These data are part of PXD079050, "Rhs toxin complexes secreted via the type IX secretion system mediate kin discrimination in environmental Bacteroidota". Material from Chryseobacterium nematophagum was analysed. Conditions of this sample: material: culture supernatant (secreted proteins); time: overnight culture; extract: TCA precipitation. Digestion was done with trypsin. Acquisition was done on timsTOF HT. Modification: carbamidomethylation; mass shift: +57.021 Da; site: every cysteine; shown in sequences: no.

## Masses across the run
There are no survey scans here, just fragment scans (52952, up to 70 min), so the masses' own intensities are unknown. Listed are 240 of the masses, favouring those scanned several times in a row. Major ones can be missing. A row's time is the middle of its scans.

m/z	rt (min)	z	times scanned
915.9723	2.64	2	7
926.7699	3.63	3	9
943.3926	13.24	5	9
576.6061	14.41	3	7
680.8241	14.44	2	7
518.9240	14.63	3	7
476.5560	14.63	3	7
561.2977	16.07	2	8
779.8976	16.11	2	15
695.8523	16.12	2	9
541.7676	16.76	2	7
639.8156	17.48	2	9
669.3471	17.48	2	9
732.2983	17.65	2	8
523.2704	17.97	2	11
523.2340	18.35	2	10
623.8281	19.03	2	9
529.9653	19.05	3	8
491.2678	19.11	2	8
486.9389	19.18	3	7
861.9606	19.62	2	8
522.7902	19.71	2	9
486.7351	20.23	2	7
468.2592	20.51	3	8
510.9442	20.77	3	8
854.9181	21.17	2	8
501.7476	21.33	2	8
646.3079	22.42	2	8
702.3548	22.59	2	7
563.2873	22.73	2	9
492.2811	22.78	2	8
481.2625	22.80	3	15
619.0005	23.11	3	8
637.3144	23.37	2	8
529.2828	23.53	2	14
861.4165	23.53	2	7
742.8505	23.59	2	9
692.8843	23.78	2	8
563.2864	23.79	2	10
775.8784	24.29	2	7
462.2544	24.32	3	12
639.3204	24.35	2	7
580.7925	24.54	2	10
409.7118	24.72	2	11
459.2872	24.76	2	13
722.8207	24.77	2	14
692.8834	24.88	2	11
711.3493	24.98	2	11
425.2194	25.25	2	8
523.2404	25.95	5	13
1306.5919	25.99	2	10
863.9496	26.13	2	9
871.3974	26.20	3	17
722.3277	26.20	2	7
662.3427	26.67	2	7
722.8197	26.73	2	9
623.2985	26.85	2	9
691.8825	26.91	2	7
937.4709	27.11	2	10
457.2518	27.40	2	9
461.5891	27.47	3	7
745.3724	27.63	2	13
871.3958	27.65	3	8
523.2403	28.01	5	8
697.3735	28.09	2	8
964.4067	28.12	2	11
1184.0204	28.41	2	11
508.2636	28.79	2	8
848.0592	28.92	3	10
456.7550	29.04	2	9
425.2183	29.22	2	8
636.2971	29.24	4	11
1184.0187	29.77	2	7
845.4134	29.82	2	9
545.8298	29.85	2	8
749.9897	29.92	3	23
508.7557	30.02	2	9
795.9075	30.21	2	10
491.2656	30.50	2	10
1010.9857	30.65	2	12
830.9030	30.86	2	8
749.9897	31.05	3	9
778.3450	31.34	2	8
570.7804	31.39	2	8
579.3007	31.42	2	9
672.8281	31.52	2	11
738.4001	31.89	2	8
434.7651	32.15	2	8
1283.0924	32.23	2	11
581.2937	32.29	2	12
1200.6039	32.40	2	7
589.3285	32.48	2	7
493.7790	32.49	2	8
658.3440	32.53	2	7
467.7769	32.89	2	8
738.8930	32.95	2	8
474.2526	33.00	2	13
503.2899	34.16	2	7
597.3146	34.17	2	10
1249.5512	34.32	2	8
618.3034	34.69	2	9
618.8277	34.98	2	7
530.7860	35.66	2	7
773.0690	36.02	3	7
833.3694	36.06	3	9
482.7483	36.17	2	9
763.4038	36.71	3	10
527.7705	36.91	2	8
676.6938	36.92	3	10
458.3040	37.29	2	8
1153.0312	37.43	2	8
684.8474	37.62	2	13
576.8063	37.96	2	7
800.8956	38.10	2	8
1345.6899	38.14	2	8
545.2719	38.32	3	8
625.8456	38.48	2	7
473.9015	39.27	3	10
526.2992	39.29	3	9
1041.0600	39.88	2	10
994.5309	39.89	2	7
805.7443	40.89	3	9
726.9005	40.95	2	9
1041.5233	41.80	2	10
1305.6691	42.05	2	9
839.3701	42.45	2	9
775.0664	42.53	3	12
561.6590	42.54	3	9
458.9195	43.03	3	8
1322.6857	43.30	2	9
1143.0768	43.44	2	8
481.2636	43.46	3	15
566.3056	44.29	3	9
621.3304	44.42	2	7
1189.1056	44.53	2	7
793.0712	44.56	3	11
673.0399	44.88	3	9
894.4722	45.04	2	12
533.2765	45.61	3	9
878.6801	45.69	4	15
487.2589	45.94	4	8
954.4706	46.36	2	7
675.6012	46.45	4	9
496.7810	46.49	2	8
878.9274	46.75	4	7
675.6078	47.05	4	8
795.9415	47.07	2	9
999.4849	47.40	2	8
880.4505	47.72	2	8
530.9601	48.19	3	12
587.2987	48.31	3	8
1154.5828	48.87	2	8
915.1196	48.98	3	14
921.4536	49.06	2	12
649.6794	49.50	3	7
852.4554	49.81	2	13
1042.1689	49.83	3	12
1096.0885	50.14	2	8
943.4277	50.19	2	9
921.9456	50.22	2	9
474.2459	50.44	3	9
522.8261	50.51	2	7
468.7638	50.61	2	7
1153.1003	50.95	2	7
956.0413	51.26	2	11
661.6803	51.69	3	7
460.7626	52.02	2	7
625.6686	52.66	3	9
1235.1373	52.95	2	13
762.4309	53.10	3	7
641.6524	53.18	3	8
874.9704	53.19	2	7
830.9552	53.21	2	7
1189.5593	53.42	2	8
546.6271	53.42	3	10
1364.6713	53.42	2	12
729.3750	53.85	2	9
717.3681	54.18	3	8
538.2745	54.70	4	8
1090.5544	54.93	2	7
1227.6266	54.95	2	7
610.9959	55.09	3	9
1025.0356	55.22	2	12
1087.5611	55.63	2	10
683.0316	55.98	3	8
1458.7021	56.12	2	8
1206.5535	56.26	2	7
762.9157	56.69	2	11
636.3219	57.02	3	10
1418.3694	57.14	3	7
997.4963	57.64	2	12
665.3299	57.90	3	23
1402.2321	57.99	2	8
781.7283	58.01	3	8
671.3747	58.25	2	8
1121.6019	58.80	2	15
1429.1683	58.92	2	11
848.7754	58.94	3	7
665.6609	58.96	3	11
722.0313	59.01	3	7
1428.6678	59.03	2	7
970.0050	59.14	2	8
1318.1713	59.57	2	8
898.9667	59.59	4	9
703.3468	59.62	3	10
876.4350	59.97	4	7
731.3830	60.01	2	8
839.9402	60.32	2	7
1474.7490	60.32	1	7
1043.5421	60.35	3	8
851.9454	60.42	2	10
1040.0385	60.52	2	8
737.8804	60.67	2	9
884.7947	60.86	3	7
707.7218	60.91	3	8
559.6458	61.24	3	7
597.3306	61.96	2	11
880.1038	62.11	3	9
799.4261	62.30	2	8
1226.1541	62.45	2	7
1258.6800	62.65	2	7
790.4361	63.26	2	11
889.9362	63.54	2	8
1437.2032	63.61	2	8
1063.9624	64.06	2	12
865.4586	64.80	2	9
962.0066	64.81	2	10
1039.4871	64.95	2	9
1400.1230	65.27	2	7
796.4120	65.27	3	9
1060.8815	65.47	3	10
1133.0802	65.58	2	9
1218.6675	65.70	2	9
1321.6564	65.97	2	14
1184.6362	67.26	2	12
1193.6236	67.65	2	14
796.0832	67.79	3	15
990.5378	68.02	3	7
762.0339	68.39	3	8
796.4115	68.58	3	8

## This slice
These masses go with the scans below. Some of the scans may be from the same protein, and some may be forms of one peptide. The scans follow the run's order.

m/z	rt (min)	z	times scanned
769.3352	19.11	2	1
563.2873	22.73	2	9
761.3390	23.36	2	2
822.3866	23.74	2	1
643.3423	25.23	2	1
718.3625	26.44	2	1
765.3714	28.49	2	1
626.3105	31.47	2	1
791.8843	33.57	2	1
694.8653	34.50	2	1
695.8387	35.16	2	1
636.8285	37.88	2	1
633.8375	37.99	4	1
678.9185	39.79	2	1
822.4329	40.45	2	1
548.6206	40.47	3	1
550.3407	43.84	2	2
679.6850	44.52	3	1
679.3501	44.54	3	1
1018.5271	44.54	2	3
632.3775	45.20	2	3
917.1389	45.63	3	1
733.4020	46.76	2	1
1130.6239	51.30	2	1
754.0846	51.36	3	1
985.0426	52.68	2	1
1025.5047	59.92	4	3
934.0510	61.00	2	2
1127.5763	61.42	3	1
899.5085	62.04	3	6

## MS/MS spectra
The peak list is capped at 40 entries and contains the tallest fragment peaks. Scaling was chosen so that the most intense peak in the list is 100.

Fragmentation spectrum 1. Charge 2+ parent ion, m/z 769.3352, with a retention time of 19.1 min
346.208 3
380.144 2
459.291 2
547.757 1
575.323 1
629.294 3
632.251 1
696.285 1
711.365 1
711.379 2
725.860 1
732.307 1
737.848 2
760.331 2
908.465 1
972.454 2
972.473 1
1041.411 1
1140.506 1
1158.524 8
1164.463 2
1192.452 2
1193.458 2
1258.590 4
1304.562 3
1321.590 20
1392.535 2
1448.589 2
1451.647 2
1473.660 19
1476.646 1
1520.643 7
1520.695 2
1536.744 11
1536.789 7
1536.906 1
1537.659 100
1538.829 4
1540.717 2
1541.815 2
What each peak is:
m/z 346.208: y3 +AQK
m/z 459.291: y4 +I
m/z 711.379: y6 +HD
m/z 972.454: y8 +NM(+15.99)
m/z 1158.524: y10 +GE
m/z 1321.590: y11 +Y
m/z 380.144: b3 +SEY
m/z 1192.452: b10
m/z 632.251: b11++ +A
m/z 696.285: b12++ +Q
m/z 1140.506: y10-H2O
m/z 1304.562: y11-NH3
m/z 1164.463: a10
m/z 760.331: prec-H2O++
m/z 1537.659: prec
m/z 1193.458: b10 iso1
Candidates:
* SEYGENM(+15.99)HDIAQK | very strong

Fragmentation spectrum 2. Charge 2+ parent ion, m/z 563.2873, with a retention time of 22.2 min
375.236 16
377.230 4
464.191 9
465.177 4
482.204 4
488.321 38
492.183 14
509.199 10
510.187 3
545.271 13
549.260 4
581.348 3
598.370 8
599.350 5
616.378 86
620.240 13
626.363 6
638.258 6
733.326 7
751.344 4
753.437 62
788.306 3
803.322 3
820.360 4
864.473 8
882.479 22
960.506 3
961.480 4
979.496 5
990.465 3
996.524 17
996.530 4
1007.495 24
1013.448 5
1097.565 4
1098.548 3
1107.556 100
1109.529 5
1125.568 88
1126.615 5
What each peak is: none made
Candidates: no confident match

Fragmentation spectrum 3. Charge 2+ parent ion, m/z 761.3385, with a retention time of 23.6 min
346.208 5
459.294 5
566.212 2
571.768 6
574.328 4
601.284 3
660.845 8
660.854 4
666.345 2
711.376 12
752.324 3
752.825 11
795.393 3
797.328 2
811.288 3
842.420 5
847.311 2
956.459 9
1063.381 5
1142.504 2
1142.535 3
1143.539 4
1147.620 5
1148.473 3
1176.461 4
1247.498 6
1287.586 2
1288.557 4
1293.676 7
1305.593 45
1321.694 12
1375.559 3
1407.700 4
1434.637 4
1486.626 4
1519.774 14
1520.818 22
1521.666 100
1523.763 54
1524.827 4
Compared with scan 1, this peptide measures about 15.99 Da lighter. The peaks in common include scan 1's y3, y4 and y6. Shifted by that mass: that scan's b10 to 1176.461, y8 to 956.459, y10 to 1142.535, y11 to 1305.593.
What each peak is:
m/z 346.208: y3 +AQK
m/z 459.294: y4 +I
m/z 574.328: y5 +D
m/z 711.376: y6 +H
m/z 842.420: y7 +M
m/z 956.459: y8 +N
m/z 1142.535: y10 +GE
m/z 571.768: y10++
m/z 1305.593: y11 +Y
m/z 1434.637: y12 +E
m/z 566.212: b5
m/z 811.288: b7 +NM
m/z 1063.381: b9 +HD
m/z 1176.461: b10 +I
m/z 1247.498: b11 +A
m/z 1375.559: b12 +Q
m/z 1287.586: y11-H2O
m/z 1288.557: y11-NH3
m/z 1148.473: a10
m/z 752.324: prec-H2O++
m/z 752.825: prec-NH3++
m/z 1521.666: prec
m/z 1143.539: y10 iso1
Candidates:
* SEYGENMHDIAQK | very strong

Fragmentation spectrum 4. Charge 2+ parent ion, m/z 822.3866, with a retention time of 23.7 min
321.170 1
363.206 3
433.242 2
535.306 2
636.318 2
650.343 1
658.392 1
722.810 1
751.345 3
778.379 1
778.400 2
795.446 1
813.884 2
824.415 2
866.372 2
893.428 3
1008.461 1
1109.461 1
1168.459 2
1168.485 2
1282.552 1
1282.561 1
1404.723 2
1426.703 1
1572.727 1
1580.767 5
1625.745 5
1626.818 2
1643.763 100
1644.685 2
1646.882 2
What each peak is:
m/z 778.400: y6
m/z 893.428: y7 +D
m/z 1008.461: y8 +N(+0.98)
m/z 636.318: b5
m/z 751.345: b6 +N(+0.98)
m/z 866.372: b7 +D
m/z 813.884: prec-NH3++
m/z 1643.763: prec
Candidates:
* KYTGWN(+0.98)DNQIFEK | weak

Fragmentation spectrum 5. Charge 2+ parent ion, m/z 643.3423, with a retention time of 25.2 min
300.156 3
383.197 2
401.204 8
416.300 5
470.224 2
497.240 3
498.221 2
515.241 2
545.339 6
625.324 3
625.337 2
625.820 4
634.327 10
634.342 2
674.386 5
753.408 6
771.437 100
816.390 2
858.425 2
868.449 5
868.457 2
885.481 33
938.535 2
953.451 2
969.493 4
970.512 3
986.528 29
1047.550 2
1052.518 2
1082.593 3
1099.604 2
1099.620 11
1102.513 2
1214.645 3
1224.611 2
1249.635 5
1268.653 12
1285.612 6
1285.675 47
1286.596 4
What each peak is:
m/z 416.300: y3 +LRK
m/z 545.339: y4 +E
m/z 674.386: y5 +E
m/z 771.437: y6 +P
m/z 885.481: y7 +N
m/z 986.528: y8 +T
m/z 1099.604: y9 +I
m/z 1214.645: y10 +D
m/z 300.156: b3 +ADI
m/z 401.204: b4 +T
m/z 515.241: b5 +N
m/z 868.449: y7-NH3
m/z 969.493: y8-NH3
m/z 1082.593: y9-NH3
m/z 383.197: b4-H2O
m/z 497.240: b5-H2O
m/z 498.221: b5-NH3
m/z 634.342: prec-H2O++
m/z 1285.675: prec
Candidates:
* ADITNPEELRK | very strong

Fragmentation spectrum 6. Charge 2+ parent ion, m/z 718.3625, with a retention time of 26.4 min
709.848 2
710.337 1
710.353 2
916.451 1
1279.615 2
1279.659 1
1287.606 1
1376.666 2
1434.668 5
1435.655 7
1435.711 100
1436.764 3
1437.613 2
What each peak is:
m/z 916.451: y7
m/z 1279.615: y10 +HPE
m/z 709.848: prec-NH3++
m/z 1435.711: prec
m/z 710.353: prec-NH3++ iso1
Candidates:
* RHPEPEWLSER | weak

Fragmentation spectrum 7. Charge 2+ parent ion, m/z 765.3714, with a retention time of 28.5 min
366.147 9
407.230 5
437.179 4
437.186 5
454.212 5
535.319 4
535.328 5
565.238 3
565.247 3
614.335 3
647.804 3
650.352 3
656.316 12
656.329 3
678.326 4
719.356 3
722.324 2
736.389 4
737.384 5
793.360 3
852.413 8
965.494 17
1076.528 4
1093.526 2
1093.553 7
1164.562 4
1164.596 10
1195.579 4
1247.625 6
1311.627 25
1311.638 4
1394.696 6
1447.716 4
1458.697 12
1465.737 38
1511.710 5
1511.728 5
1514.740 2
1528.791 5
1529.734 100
What each peak is:
m/z 407.230: y3 +YPK
m/z 535.328: y4 +K
m/z 650.352: y5 +D
m/z 737.384: y6 +S
m/z 852.413: y7 +D
m/z 965.494: y8 +L
m/z 1093.553: y9 +Q
m/z 1164.596: y10 +A
m/z 1311.627: y11 +M(+15.99)
m/z 656.316: y11++
m/z 1458.697: y12 +F
m/z 366.147: b3 +AFM(+15.99)
m/z 437.186: b4 +A
m/z 565.247: b5 +Q
m/z 678.326: b6 +L
m/z 793.360: b7 +D
m/z 1076.528: y9-NH3
m/z 1247.625: y11-CH4SO
m/z 647.804: y11-NH3++
m/z 1394.696: y12-CH4SO
m/z 614.335: b6-CH4SO
m/z 1529.734: prec
Candidates:
* AFM(+15.99)AQLDSDKYPK | very strong

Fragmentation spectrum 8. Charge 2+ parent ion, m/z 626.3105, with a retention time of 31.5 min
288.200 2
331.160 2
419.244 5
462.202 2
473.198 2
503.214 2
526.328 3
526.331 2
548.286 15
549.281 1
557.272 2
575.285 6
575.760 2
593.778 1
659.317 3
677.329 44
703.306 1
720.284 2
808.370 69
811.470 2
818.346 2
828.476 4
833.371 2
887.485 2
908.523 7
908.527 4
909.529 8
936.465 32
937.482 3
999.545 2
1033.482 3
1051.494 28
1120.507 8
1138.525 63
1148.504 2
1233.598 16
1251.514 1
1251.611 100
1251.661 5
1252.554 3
What each peak is:
m/z 288.200: y2 +LR
m/z 419.244: y3 +M
m/z 548.286: y4 +E
m/z 677.329: y5 +E
m/z 808.370: y6 +M
m/z 936.465: y7 +K
m/z 1051.494: y8 +D
m/z 1138.525: y9 +S
m/z 575.285: b5
m/z 833.371: b7 +EE
m/z 659.317: y5-H2O
m/z 1033.482: y8-H2O
m/z 1120.507: y9-H2O
m/z 557.272: b5-H2O
m/z 1251.611: prec
m/z 331.160: int. SDK
m/z 462.202: int. SDKM
m/z 503.214: int. EEML
Candidates:
* ISDKMEEMLR | very strong

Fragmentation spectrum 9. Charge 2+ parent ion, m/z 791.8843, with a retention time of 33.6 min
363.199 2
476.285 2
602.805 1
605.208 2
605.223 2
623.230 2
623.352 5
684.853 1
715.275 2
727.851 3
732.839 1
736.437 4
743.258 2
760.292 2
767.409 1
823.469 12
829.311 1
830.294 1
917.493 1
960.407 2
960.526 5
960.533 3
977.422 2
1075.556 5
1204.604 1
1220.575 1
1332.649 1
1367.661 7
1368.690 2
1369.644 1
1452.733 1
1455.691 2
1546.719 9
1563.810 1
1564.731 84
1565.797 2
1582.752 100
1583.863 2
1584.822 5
What each peak is:
m/z 363.199: y3 +STR
m/z 476.285: y4 +L
m/z 623.352: y5 +F
m/z 736.437: y6 +I
m/z 823.469: y7 +S
m/z 960.526: y8 +H
m/z 1075.556: y9 +D
m/z 1204.604: y10 +E
m/z 602.805: y10++
m/z 1367.661: y11 +Y
m/z 727.851: y12++ +S
m/z 623.230: b5
m/z 760.292: b6 +H
m/z 960.407: b8 +SI
m/z 1220.575: b10 +FL
m/z 605.223: b5-H2O
m/z 743.258: b6-NH3
m/z 829.311: b7-H2O
m/z 830.294: b7-NH3
m/z 1582.752: prec
Candidates:
* QSYEDHSIFLSTR | moderate
* QSYEDHSLFLSTR | very weak
I/L variants: identical fragment masses.

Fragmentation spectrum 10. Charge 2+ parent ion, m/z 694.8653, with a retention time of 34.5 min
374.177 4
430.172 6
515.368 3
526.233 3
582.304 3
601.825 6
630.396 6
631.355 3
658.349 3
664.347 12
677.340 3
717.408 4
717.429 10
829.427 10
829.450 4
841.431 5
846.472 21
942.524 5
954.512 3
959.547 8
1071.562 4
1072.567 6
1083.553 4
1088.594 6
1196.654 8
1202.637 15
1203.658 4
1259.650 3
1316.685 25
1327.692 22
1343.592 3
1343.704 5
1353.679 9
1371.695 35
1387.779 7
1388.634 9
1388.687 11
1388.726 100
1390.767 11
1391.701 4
What each peak is:
m/z 515.368: y4
m/z 630.396: y5 +D
m/z 717.429: y6 +S
m/z 846.472: y7 +E
m/z 959.547: y8 +L
m/z 1088.594: y9 +E
m/z 1202.637: y10 +N
m/z 601.825: y10++
m/z 430.172: b3 +WNE
m/z 829.450: y7-NH3
m/z 942.524: y8-NH3
m/z 1071.562: y9-NH3
m/z 526.233: b4-NH3
m/z 1388.726: prec
m/z 1072.567: y9-NH3 iso1
Candidates:
* WNELESDVLRK | very strong

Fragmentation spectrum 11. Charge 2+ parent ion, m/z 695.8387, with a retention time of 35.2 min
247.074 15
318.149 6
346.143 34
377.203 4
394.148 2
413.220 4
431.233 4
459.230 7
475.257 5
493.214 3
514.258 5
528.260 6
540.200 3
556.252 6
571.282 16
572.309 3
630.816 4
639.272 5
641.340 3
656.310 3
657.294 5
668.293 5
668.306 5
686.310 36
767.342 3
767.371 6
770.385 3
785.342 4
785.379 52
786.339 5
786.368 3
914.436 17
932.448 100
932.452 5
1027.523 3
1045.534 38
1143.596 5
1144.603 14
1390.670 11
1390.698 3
What each peak is:
m/z 377.203: y3 +TEK
m/z 514.258: y4 +H
m/z 571.282: y5 +G
m/z 686.310: y6 +D
m/z 785.379: y7 +V
m/z 932.448: y8 +F
m/z 1045.534: y9 +I
m/z 1144.603: y10 +V
m/z 247.074: b2 +MD
m/z 346.143: b3 +V
m/z 459.230: b4 +I
m/z 668.306: y6-H2O
m/z 767.371: y7-H2O
m/z 914.436: y8-H2O
m/z 1027.523: y9-H2O
m/z 318.149: a3
m/z 431.233: a4
m/z 1390.670: prec
m/z 475.257: int. DVIF
Candidates:
* MDVIFVDGHTEK | very strong

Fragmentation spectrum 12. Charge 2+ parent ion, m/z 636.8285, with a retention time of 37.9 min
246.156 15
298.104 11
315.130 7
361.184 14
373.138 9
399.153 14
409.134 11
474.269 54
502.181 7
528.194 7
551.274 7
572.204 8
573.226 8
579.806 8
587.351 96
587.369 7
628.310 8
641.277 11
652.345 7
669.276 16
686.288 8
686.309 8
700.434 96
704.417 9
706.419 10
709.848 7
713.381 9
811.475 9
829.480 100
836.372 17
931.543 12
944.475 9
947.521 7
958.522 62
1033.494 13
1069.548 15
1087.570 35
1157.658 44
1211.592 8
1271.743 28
What each peak is:
m/z 246.156: y2 +AR
m/z 361.184: y3 +D
m/z 474.269: y4 +L
m/z 587.351: y5 +I
m/z 700.434: y6 +L
m/z 829.480: y7 +E
m/z 958.522: y8 +E
m/z 1087.570: y9 +E
m/z 315.130: b3 +ANE
m/z 686.309: b6 +EEL
m/z 811.475: y7-H2O
m/z 1069.548: y9-H2O
m/z 298.104: b3-NH3
m/z 669.276: b6-NH3
m/z 628.310: prec-NH3++
m/z 373.138: int. NEE
m/z 502.181: int. NEEE
Candidates:
* ANEEELILDAR | very strong

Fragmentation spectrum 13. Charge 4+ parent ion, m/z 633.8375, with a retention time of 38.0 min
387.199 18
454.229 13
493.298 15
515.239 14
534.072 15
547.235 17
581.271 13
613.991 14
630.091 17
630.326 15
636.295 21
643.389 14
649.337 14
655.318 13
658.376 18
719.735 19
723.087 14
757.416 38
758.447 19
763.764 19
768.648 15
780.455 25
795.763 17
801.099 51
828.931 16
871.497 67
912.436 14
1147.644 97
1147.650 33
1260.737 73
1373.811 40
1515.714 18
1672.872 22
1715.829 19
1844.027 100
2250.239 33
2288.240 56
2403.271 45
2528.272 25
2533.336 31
What each peak is:
m/z 387.199: y3 +PRN(+0.98)
m/z 643.389: y5 +KK
m/z 871.497: y7 +ID
m/z 1147.650: y9 +YL
m/z 1260.737: y10 +I
m/z 1373.811: y11 +L
m/z 1844.027: y16
m/z 719.735: y19+++ +GQK
m/z 801.099: y21+++ +DE
Candidates:
* MDEGQKPSTGQLIYLIDKKPRN(+0.98) | strong

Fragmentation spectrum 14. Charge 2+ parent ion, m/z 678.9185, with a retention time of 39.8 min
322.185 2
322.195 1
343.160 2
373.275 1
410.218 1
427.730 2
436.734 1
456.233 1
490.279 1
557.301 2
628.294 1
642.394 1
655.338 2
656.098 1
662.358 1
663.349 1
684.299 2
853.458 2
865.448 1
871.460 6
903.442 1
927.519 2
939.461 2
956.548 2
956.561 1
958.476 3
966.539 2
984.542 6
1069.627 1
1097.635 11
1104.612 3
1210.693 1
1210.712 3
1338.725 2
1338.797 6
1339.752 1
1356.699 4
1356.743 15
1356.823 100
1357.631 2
What each peak is:
m/z 373.275: y3 +LIK
m/z 557.301: b5
m/z 871.460: b8 +LNS
m/z 984.542: b9 +I
m/z 1097.635: b10 +L
m/z 1210.712: b11 +I
m/z 853.458: b8-H2O
m/z 966.539: b9-H2O
m/z 956.548: a9
m/z 1069.627: a10
m/z 1356.823: prec
Candidates:
* TRAEVLNSILIK | strong

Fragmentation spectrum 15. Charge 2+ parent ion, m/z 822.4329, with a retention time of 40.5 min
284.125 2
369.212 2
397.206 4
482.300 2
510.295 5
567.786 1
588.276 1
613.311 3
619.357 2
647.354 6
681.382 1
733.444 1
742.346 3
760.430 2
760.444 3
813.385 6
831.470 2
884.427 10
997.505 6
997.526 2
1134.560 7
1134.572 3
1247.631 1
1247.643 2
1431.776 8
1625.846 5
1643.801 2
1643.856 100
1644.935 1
What each peak is:
m/z 613.311: y5
m/z 742.346: y6 +E
m/z 813.385: y7 +A
m/z 884.427: y8 +A
m/z 997.505: y9 +L
m/z 1134.560: y10 +H
m/z 567.786: y10++
m/z 1247.643: y11 +I
m/z 1431.776: y13 +AI
m/z 284.125: b3 +PDA
m/z 397.206: b4 +I
m/z 510.295: b5 +I
m/z 647.354: b6 +H
m/z 760.430: b7 +L
m/z 831.470: b8 +A
m/z 369.212: a4
m/z 482.300: a5
m/z 619.357: a6
m/z 1643.856: prec
Candidates:
* PDAIIHLAAESHVDR | very strong

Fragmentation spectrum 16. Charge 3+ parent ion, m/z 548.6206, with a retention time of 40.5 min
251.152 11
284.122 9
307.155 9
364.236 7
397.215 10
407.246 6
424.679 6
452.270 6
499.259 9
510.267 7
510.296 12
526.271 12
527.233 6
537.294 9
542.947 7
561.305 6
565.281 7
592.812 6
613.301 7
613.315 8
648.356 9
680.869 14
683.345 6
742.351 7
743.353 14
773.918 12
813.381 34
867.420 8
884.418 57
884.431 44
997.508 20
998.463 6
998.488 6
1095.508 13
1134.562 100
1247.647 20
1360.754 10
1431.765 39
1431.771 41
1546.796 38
Same neutral mass as scan 15, in a different charge state and at about the same time. Shared peaks include scan 15's y5, y6, y7, y8, y9, y10, y11 and y13.
What each peak is:
m/z 526.271: y4
m/z 613.301: y5 +S
m/z 307.155: y5++
m/z 742.351: y6 +E
m/z 813.381: y7 +A
m/z 884.418: y8 +A
m/z 997.508: y9 +L
m/z 499.259: y9++
m/z 1134.562: y10 +H
m/z 1247.647: y11 +I
m/z 1360.754: y12 +I
m/z 680.869: y12++
m/z 1431.771: y13 +A
m/z 1546.796: y14 +D
m/z 284.122: b3 +PDA
m/z 397.215: b4 +I
m/z 510.296: b5 +I
m/z 542.947: prec-NH3+++
m/z 364.236: int. IIH
Candidates:
* PDAIIHLAAESHVDR | very strong

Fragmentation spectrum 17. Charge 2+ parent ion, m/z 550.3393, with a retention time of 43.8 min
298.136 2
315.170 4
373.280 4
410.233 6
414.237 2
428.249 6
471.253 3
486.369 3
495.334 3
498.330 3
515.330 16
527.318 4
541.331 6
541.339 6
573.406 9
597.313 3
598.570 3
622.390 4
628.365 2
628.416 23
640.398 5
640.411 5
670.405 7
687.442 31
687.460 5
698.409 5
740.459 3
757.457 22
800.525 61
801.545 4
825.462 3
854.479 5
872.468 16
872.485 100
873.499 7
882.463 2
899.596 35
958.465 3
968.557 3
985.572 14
What each peak is:
m/z 373.280: y3 +LIK
m/z 486.369: y4 +I
m/z 573.406: y5 +S
m/z 687.442: y6 +N
m/z 800.525: y7 +L
m/z 899.596: y8 +V
m/z 670.405: y6-NH3
m/z 541.331: prec-H2O++
m/z 315.170: int. LNS
m/z 414.237: int. VLNS
m/z 428.249: int. LNSI
Candidates:
* AEVLNSILIK | very strong
Likely co-fragmented peptide: LIDELQLVR (2+, m/z 549.83): y4 515.330, y5 628.416, y6 757.457, y7 872.485, y8 985.572

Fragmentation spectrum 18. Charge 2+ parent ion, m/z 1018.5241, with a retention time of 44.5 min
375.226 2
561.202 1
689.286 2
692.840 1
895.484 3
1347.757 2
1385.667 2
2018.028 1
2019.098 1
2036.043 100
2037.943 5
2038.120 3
What each peak is:
m/z 375.226: y3 +IDK
m/z 1347.757: y12
m/z 895.484: y16++
m/z 561.202: b5
m/z 689.286: b6 +K
m/z 1385.667: b13
m/z 2036.043: prec
Candidates:
* MDEGQKPSTGQLIYLIDK | strong

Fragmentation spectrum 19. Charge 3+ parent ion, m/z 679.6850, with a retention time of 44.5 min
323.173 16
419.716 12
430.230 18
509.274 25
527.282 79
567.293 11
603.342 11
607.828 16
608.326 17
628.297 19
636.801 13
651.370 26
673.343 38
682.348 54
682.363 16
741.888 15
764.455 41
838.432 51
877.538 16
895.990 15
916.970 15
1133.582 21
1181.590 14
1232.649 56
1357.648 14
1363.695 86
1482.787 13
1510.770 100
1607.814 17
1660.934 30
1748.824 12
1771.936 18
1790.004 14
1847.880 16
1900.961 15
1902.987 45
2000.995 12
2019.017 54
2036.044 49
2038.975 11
What each peak is:
m/z 651.370: y5
m/z 764.455: y6 +I
m/z 877.538: y7 +L
m/z 1660.934: y15
m/z 1790.004: y16 +E
m/z 636.801: b12++
m/z 1771.936: y16-H2O
m/z 628.297: b12-NH3++
m/z 673.343: prec-H2O+++
m/z 2036.044: prec
Candidates:
* MDEGQKPSTGQLIYLIDK with an M+1 precursor | moderate

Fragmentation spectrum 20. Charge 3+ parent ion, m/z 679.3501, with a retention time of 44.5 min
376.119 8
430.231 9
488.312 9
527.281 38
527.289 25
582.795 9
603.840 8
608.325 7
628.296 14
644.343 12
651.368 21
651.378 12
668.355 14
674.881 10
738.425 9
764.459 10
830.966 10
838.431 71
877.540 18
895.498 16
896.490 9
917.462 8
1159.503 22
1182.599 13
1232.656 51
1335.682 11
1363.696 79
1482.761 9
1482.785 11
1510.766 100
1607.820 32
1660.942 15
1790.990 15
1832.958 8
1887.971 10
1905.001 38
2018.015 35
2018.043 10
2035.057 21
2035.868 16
What each peak is:
m/z 488.312: y4
m/z 651.368: y5 +Y
m/z 764.459: y6 +I
m/z 877.540: y7 +L
m/z 738.425: y13++
m/z 1660.942: y15 +GQ
m/z 830.966: y15++
m/z 895.498: y16++ +E
m/z 1905.001: y17 +D
m/z 376.119: b3 +MDE
m/z 1159.503: b11
m/z 1887.971: y17-NH3
m/z 628.296: b12-NH3++
Candidates:
* MDEGQKPSTGQLIYLIDK | strong

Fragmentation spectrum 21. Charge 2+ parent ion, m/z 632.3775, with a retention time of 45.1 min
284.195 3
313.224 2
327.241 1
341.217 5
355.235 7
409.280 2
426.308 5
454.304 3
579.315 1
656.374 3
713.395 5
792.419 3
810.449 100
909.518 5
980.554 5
What each peak is:
m/z 656.374: y6
m/z 713.395: y7 +G
m/z 810.449: y8 +P
m/z 909.518: y9 +V
m/z 980.554: y10 +A
m/z 284.195: b3 +LGI
m/z 355.235: b4 +A
m/z 454.304: b5 +V
m/z 327.241: a4
m/z 426.308: a5
m/z 341.217: int. GIAV
m/z 579.315: int. PGPVID
Candidates:
* LGIAVPGPVIDGR | strong

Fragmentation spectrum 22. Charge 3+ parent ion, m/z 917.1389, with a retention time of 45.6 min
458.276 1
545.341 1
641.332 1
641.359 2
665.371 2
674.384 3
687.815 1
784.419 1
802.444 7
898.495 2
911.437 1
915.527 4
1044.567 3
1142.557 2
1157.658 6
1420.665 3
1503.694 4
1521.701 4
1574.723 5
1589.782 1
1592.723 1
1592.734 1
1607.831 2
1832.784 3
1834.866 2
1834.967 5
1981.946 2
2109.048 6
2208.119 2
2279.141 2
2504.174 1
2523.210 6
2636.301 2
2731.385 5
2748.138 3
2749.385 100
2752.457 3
What each peak is:
m/z 545.341: y4
m/z 674.384: y5 +E
m/z 802.444: y6 +Q
m/z 915.527: y7 +I
m/z 458.276: y7++
m/z 1044.567: y8 +E
m/z 1157.658: y9 +L
m/z 665.371: y11++ +TA
m/z 1607.831: y13 +YD
m/z 2109.048: y17
m/z 2208.119: y18 +V
m/z 2279.141: y19 +A
m/z 2523.210: y21 +DE
m/z 2636.301: y22 +L
m/z 641.359: b6
m/z 898.495: b8 +KE
m/z 1142.557: b10 +ED
m/z 1420.665: b12 +YD
m/z 1521.701: b13 +T
m/z 1592.734: b14 +A
m/z 1834.866: b16 +LE
m/z 1503.694: b13-H2O
m/z 1574.723: b14-H2O
m/z 2749.385: prec
Candidates:
* LLDEAVKEEDYDTALEIQEEIKR | very strong

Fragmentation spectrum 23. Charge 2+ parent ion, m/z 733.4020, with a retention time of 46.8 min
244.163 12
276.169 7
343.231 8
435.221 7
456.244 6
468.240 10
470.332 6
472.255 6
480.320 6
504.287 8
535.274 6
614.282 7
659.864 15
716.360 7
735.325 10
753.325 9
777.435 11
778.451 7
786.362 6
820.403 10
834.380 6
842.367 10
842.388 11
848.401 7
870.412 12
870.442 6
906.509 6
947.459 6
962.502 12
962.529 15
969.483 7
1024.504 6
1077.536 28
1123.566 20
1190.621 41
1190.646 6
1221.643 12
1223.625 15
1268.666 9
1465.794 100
What each peak is:
m/z 244.163: y2 +PK
m/z 343.231: y3 +V
m/z 777.435: y7
m/z 962.502: y10 +GGA
m/z 1077.536: y11 +D
m/z 1190.621: y12 +L
m/z 659.864: y13++ +K
m/z 276.169: b2 +FK
m/z 504.287: b4 +LD
m/z 820.403: b8
m/z 1024.504: b10 +FG
m/z 1123.566: b11 +V
m/z 1465.794: prec
Candidates:
* FKLDGGAMFGVVPK | very strong

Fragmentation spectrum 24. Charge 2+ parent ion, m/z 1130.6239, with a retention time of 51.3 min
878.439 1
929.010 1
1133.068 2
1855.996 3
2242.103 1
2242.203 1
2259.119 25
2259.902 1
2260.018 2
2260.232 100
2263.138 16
What each peak is:
m/z 1855.996: y19
m/z 2260.232: prec
Candidates:
* YKIPASITLAQGLLETGGGQSR | weak

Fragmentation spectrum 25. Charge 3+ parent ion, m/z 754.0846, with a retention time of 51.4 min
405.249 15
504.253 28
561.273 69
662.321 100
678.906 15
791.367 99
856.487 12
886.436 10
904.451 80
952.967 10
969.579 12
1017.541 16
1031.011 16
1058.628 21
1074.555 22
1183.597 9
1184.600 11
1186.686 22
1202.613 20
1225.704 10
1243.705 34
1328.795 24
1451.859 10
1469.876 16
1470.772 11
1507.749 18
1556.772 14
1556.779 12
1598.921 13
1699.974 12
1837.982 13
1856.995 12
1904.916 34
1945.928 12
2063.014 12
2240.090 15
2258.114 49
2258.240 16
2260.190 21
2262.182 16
What each peak is:
m/z 504.253: y5
m/z 561.273: y6 +G
m/z 662.321: y7 +T
m/z 791.367: y8 +E
m/z 904.451: y9 +L
m/z 1017.541: y10 +L
m/z 1074.555: y11 +G
m/z 1202.613: y12 +Q
m/z 405.249: b3 +YKI
m/z 1058.628: b10
m/z 1186.686: b11 +Q
m/z 1243.705: b12 +G
m/z 678.906: b13++ +L
m/z 1469.876: b14 +L
m/z 1598.921: b15 +E
m/z 1699.974: b16 +T
m/z 886.436: y9-H2O
m/z 1184.600: y12-H2O
m/z 1470.772: y15-NH3
m/z 1837.982: y19-H2O
m/z 856.487: b8-H2O
m/z 969.579: b9-H2O
m/z 1225.704: b12-H2O
m/z 1451.859: b14-H2O
Candidates:
* YKIPASITLAQGLLETGGGQSR | strong

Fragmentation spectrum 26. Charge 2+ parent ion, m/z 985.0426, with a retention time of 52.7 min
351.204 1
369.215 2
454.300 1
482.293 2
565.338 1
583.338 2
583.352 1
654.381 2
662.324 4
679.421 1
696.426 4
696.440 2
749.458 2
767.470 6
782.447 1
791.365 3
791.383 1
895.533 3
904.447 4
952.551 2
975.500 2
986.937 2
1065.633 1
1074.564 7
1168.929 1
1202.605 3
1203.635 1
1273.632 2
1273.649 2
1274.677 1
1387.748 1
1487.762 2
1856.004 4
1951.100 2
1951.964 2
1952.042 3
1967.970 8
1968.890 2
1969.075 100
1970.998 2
Compared with scan 25, the neutral mass is about 291.16 Da lighter. Recurring here: that scan's y7, y8, y9, y11 and y12. Moved by the same mass: that scan's b10 to 767.470 (b8 here), b11 to 895.533 (b9 here), b12 to 952.551 (b10 here).
What each peak is:
m/z 662.324: y7
m/z 791.365: y8 +E
m/z 904.447: y9 +L
m/z 1074.564: y11 +GL
m/z 1202.605: y12 +Q
m/z 1273.649: y13 +A
m/z 1487.762: y15 +TL
m/z 1856.004: y19
m/z 369.215: b4
m/z 482.293: b5 +I
m/z 583.338: b6 +T
m/z 696.426: b7 +L
m/z 767.470: b8 +A
m/z 895.533: b9 +Q
m/z 952.551: b10 +G
m/z 1065.633: b11 +L
m/z 351.204: b4-H2O
m/z 565.338: b6-H2O
m/z 749.458: b8-H2O
m/z 454.300: a5
m/z 1969.075: prec
Candidates:
* IPASITLAQGLLETGGGQSR | very strong

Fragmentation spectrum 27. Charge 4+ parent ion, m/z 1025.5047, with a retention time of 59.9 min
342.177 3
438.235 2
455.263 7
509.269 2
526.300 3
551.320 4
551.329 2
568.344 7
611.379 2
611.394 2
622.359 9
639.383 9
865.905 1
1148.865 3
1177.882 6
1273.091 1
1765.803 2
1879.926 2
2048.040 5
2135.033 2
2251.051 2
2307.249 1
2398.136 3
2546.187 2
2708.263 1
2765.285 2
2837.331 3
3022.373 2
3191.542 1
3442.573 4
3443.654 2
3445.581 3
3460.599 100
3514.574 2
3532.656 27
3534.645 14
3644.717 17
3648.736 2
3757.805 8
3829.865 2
What each peak is:
m/z 2251.051: y20
m/z 2398.136: y21 +F
m/z 1273.091: y22++ +F
m/z 2708.263: y23 +Y
m/z 2765.285: y24 +G
m/z 3022.373: y27 +GEA
m/z 3460.599: y32
m/z 1177.882: y33+++ +A
m/z 3644.717: y34 +L
m/z 3757.805: y35 +I
m/z 342.177: b4
m/z 455.263: b5 +I
m/z 568.344: b6 +L
m/z 639.383: b7 +A
m/z 3442.573: y32-H2O
m/z 438.235: b5-NH3
m/z 551.320: b6-NH3
m/z 622.359: b7-NH3
Candidates:
* GNVAILAPGNGLGEAGYFFDGQYLRPFATEGGHSEFSPR | strong

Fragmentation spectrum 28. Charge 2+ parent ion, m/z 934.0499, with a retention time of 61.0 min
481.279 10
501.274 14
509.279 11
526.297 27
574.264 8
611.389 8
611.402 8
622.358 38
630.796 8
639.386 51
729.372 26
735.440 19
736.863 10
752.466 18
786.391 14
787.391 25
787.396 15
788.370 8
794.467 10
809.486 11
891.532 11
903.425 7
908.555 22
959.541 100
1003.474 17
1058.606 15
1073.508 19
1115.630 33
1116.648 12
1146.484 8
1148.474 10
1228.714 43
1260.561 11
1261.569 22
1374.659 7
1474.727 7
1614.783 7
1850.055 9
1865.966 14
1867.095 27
What each peak is:
m/z 959.541: y9
m/z 1058.606: y10 +V
m/z 1115.630: y11 +G
m/z 1228.714: y12 +L
m/z 526.297: b5
m/z 639.386: b6 +I
m/z 752.466: b7 +L
m/z 809.486: b8 +G
m/z 908.555: b9 +V
m/z 622.358: b6-NH3
m/z 735.440: b7-NH3
m/z 891.532: b9-NH3
m/z 611.389: a6
m/z 1867.095: prec
Candidates:
* LINANILGVPLETIATSK | strong

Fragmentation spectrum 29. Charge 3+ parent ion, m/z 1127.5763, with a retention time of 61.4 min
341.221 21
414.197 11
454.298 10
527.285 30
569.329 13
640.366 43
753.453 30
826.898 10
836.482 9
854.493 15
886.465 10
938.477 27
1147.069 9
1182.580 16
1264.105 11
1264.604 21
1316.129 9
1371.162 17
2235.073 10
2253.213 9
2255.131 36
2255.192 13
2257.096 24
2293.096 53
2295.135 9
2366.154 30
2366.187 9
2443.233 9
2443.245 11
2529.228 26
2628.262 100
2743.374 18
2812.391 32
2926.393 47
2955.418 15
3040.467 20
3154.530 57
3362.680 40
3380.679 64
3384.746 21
What each peak is:
m/z 938.477: y7
m/z 826.898: y13++
m/z 2293.096: y19
m/z 1147.069: y19++
m/z 1182.580: y20++ +A
m/z 1264.105: y21++ +Y
m/z 2628.262: y22 +T
m/z 1371.162: y23++ +L
m/z 2812.391: y24 +A
m/z 3040.467: y26 +LD
m/z 3154.530: y27 +N
m/z 341.221: b3 +IIN
m/z 454.298: b4 +L
m/z 569.329: b5 +D
m/z 640.366: b6 +A
m/z 753.453: b7 +L
m/z 854.493: b8 +T
m/z 2443.233: b22
m/z 836.482: b8-H2O
m/z 3380.679: prec
m/z 414.197: int. NLDA
m/z 1264.604: y21++ iso1
Candidates:
* IINLDALTYAGNLENLKDVENEPNYIFER | strong

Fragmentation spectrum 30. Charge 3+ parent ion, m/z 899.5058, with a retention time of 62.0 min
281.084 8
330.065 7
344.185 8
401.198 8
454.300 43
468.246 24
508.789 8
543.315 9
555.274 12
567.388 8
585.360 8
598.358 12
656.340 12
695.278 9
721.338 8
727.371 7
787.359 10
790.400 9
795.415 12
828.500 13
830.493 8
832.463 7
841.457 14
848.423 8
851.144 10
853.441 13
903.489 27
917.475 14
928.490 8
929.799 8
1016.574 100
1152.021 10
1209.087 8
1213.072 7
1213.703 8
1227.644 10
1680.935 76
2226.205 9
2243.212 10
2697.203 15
What each peak is:
m/z 454.300: y4
m/z 567.388: y5 +L
m/z 828.500: y7 +NF
m/z 1213.703: y11
m/z 1680.935: y15
m/z 790.400: b7
m/z 903.489: b8 +I
m/z 1016.574: b9 +I
m/z 508.789: b9++
m/z 2243.212: b20
m/z 832.463: y15-NH3++
m/z 2226.205: b20-NH3
m/z 468.246: int. PLQE
m/z 555.274: int. PLQES
Candidates:
* ASFLKENIIPLQESGQLNFLPLPK | strong

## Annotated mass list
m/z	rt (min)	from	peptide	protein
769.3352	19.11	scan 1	SEYGENM(+15.99)HDIAQK	LysM peptidoglycan-binding domain-containing protein (A0A3M7LBL0)
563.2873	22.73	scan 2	not assigned	-
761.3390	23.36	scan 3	SEYGENMHDIAQK	LysM peptidoglycan-binding domain-containing protein (A0A3M7LBL0)
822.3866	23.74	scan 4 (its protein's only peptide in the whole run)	KYTGWN(+0.98)DNQIFEK (uncertain)	Uncharacterized protein (A0A3M7TDU6), if the peptide is right (rests on one peptide)
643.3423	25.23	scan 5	ADITNPEELRK	rfbB
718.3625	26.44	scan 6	RHPEPEWLSER (uncertain)	Glucokinase (A0A3M7LAY5), if the peptide is right
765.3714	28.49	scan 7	AFM(+15.99)AQLDSDKYPK	LysM peptidoglycan-binding domain-containing protein (A0A3M7LBL0)
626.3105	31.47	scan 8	ISDKMEEMLR	Glucokinase (A0A3M7LAY5)
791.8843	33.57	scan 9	QSYEDHSIFLSTR (I or L uncertain)	LysM peptidoglycan-binding domain-containing protein (A0A3M7LBL0)
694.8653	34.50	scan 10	WNELESDVLRK	LysM peptidoglycan-binding domain-containing protein (A0A3M7LBL0)
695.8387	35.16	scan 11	MDVIFVDGHTEK	MBL fold metallo-hydrolase (A0A3M7TKA9)
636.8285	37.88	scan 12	ANEEELILDAR	Bifunctional nuclease family protein (A0A3M7TG96)
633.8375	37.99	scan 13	MDEGQKPSTGQLIYLIDKKPRN(+0.98)	LysM peptidoglycan-binding domain-containing protein (A0A3M7LBL0)
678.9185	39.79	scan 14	TRAEVLNSILIK	LysM peptidoglycan-binding domain-containing protein (A0A3M7LBL0)
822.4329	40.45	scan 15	PDAIIHLAAESHVDR	rfbB
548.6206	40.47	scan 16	PDAIIHLAAESHVDR	rfbB
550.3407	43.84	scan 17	AEVLNSILIK	LysM peptidoglycan-binding domain-containing protein (A0A3M7LBL0)
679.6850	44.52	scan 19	MDEGQKPSTGQLIYLIDK with an M+1 precursor (uncertain)	LysM peptidoglycan-binding domain-containing protein (A0A3M7LBL0), if the peptide is right
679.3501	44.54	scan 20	MDEGQKPSTGQLIYLIDK	LysM peptidoglycan-binding domain-containing protein (A0A3M7LBL0)
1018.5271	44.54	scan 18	MDEGQKPSTGQLIYLIDK	LysM peptidoglycan-binding domain-containing protein (A0A3M7LBL0)
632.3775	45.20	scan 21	LGIAVPGPVIDGR	Glucokinase (A0A3M7LAY5)
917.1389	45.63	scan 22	LLDEAVKEEDYDTALEIQEEIKR	Bifunctional nuclease family protein (A0A3M7TG96)
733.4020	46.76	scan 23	FKLDGGAMFGVVPK	MBL fold metallo-hydrolase (A0A3M7TKA9)
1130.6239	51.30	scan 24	YKIPASITLAQGLLETGGGQSR (uncertain)	LysM peptidoglycan-binding domain-containing protein (A0A3M7LBL0), if the peptide is right
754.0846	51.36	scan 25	YKIPASITLAQGLLETGGGQSR	LysM peptidoglycan-binding domain-containing protein (A0A3M7LBL0)
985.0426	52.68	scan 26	IPASITLAQGLLETGGGQSR	LysM peptidoglycan-binding domain-containing protein (A0A3M7LBL0)
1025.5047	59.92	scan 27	GNVAILAPGNGLGEAGYFFDGQYLRPFATEGGHSEFSPR	Glucokinase (A0A3M7LAY5)
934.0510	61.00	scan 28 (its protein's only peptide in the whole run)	LINANILGVPLETIATSK	RHS repeat protein (A0A3M7LE58) (rests on one peptide)
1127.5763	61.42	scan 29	IINLDALTYAGNLENLKDVENEPNYIFER	rfbB
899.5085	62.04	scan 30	ASFLKENIIPLQESGQLNFLPLPK	MBL fold metallo-hydrolase (A0A3M7TKA9)

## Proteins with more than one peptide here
- Scans 1, 3, 7, 9, 10, 13, 14, 17, 18, 20, 25 and 26: 10 peptides of LysM peptidoglycan-binding domain-containing protein (D1632_07325, A0A3M7LBL0). These scans cover residues 42-63, 104-116, 188-200, 228-239, 274-284, 304-316 and 330-351 of its 351 residues. Scans 19 and 24 may belong here too.
- Scans 5, 15, 16 and 29: 3 peptides of dTDP-glucose 4,6-dehydratase (rfbB, A0A3M7LFV1). These scans cover residues 30-69 and 76-90 of its 359 residues.
- Scans 8, 21 and 27: 3 peptides of Glucokinase (D1632_13965, A0A3M7LAY5). These scans cover residues 81-93, 150-188 and 315-324 of its 351 residues. Scan 6 may belong here too.
- Scans 11, 23 and 30: 3 peptides of MBL fold metallo-hydrolase (D1631_17405, A0A3M7TKA9). These scans cover residues 11-24, 149-172 and 184-195 of its 288 residues.
- Scans 12 and 22: 2 peptides of Bifunctional nuclease family protein (D1631_11595, A0A3M7TG96). These scans cover residues 99-109 and 171-193 of its 199 residues.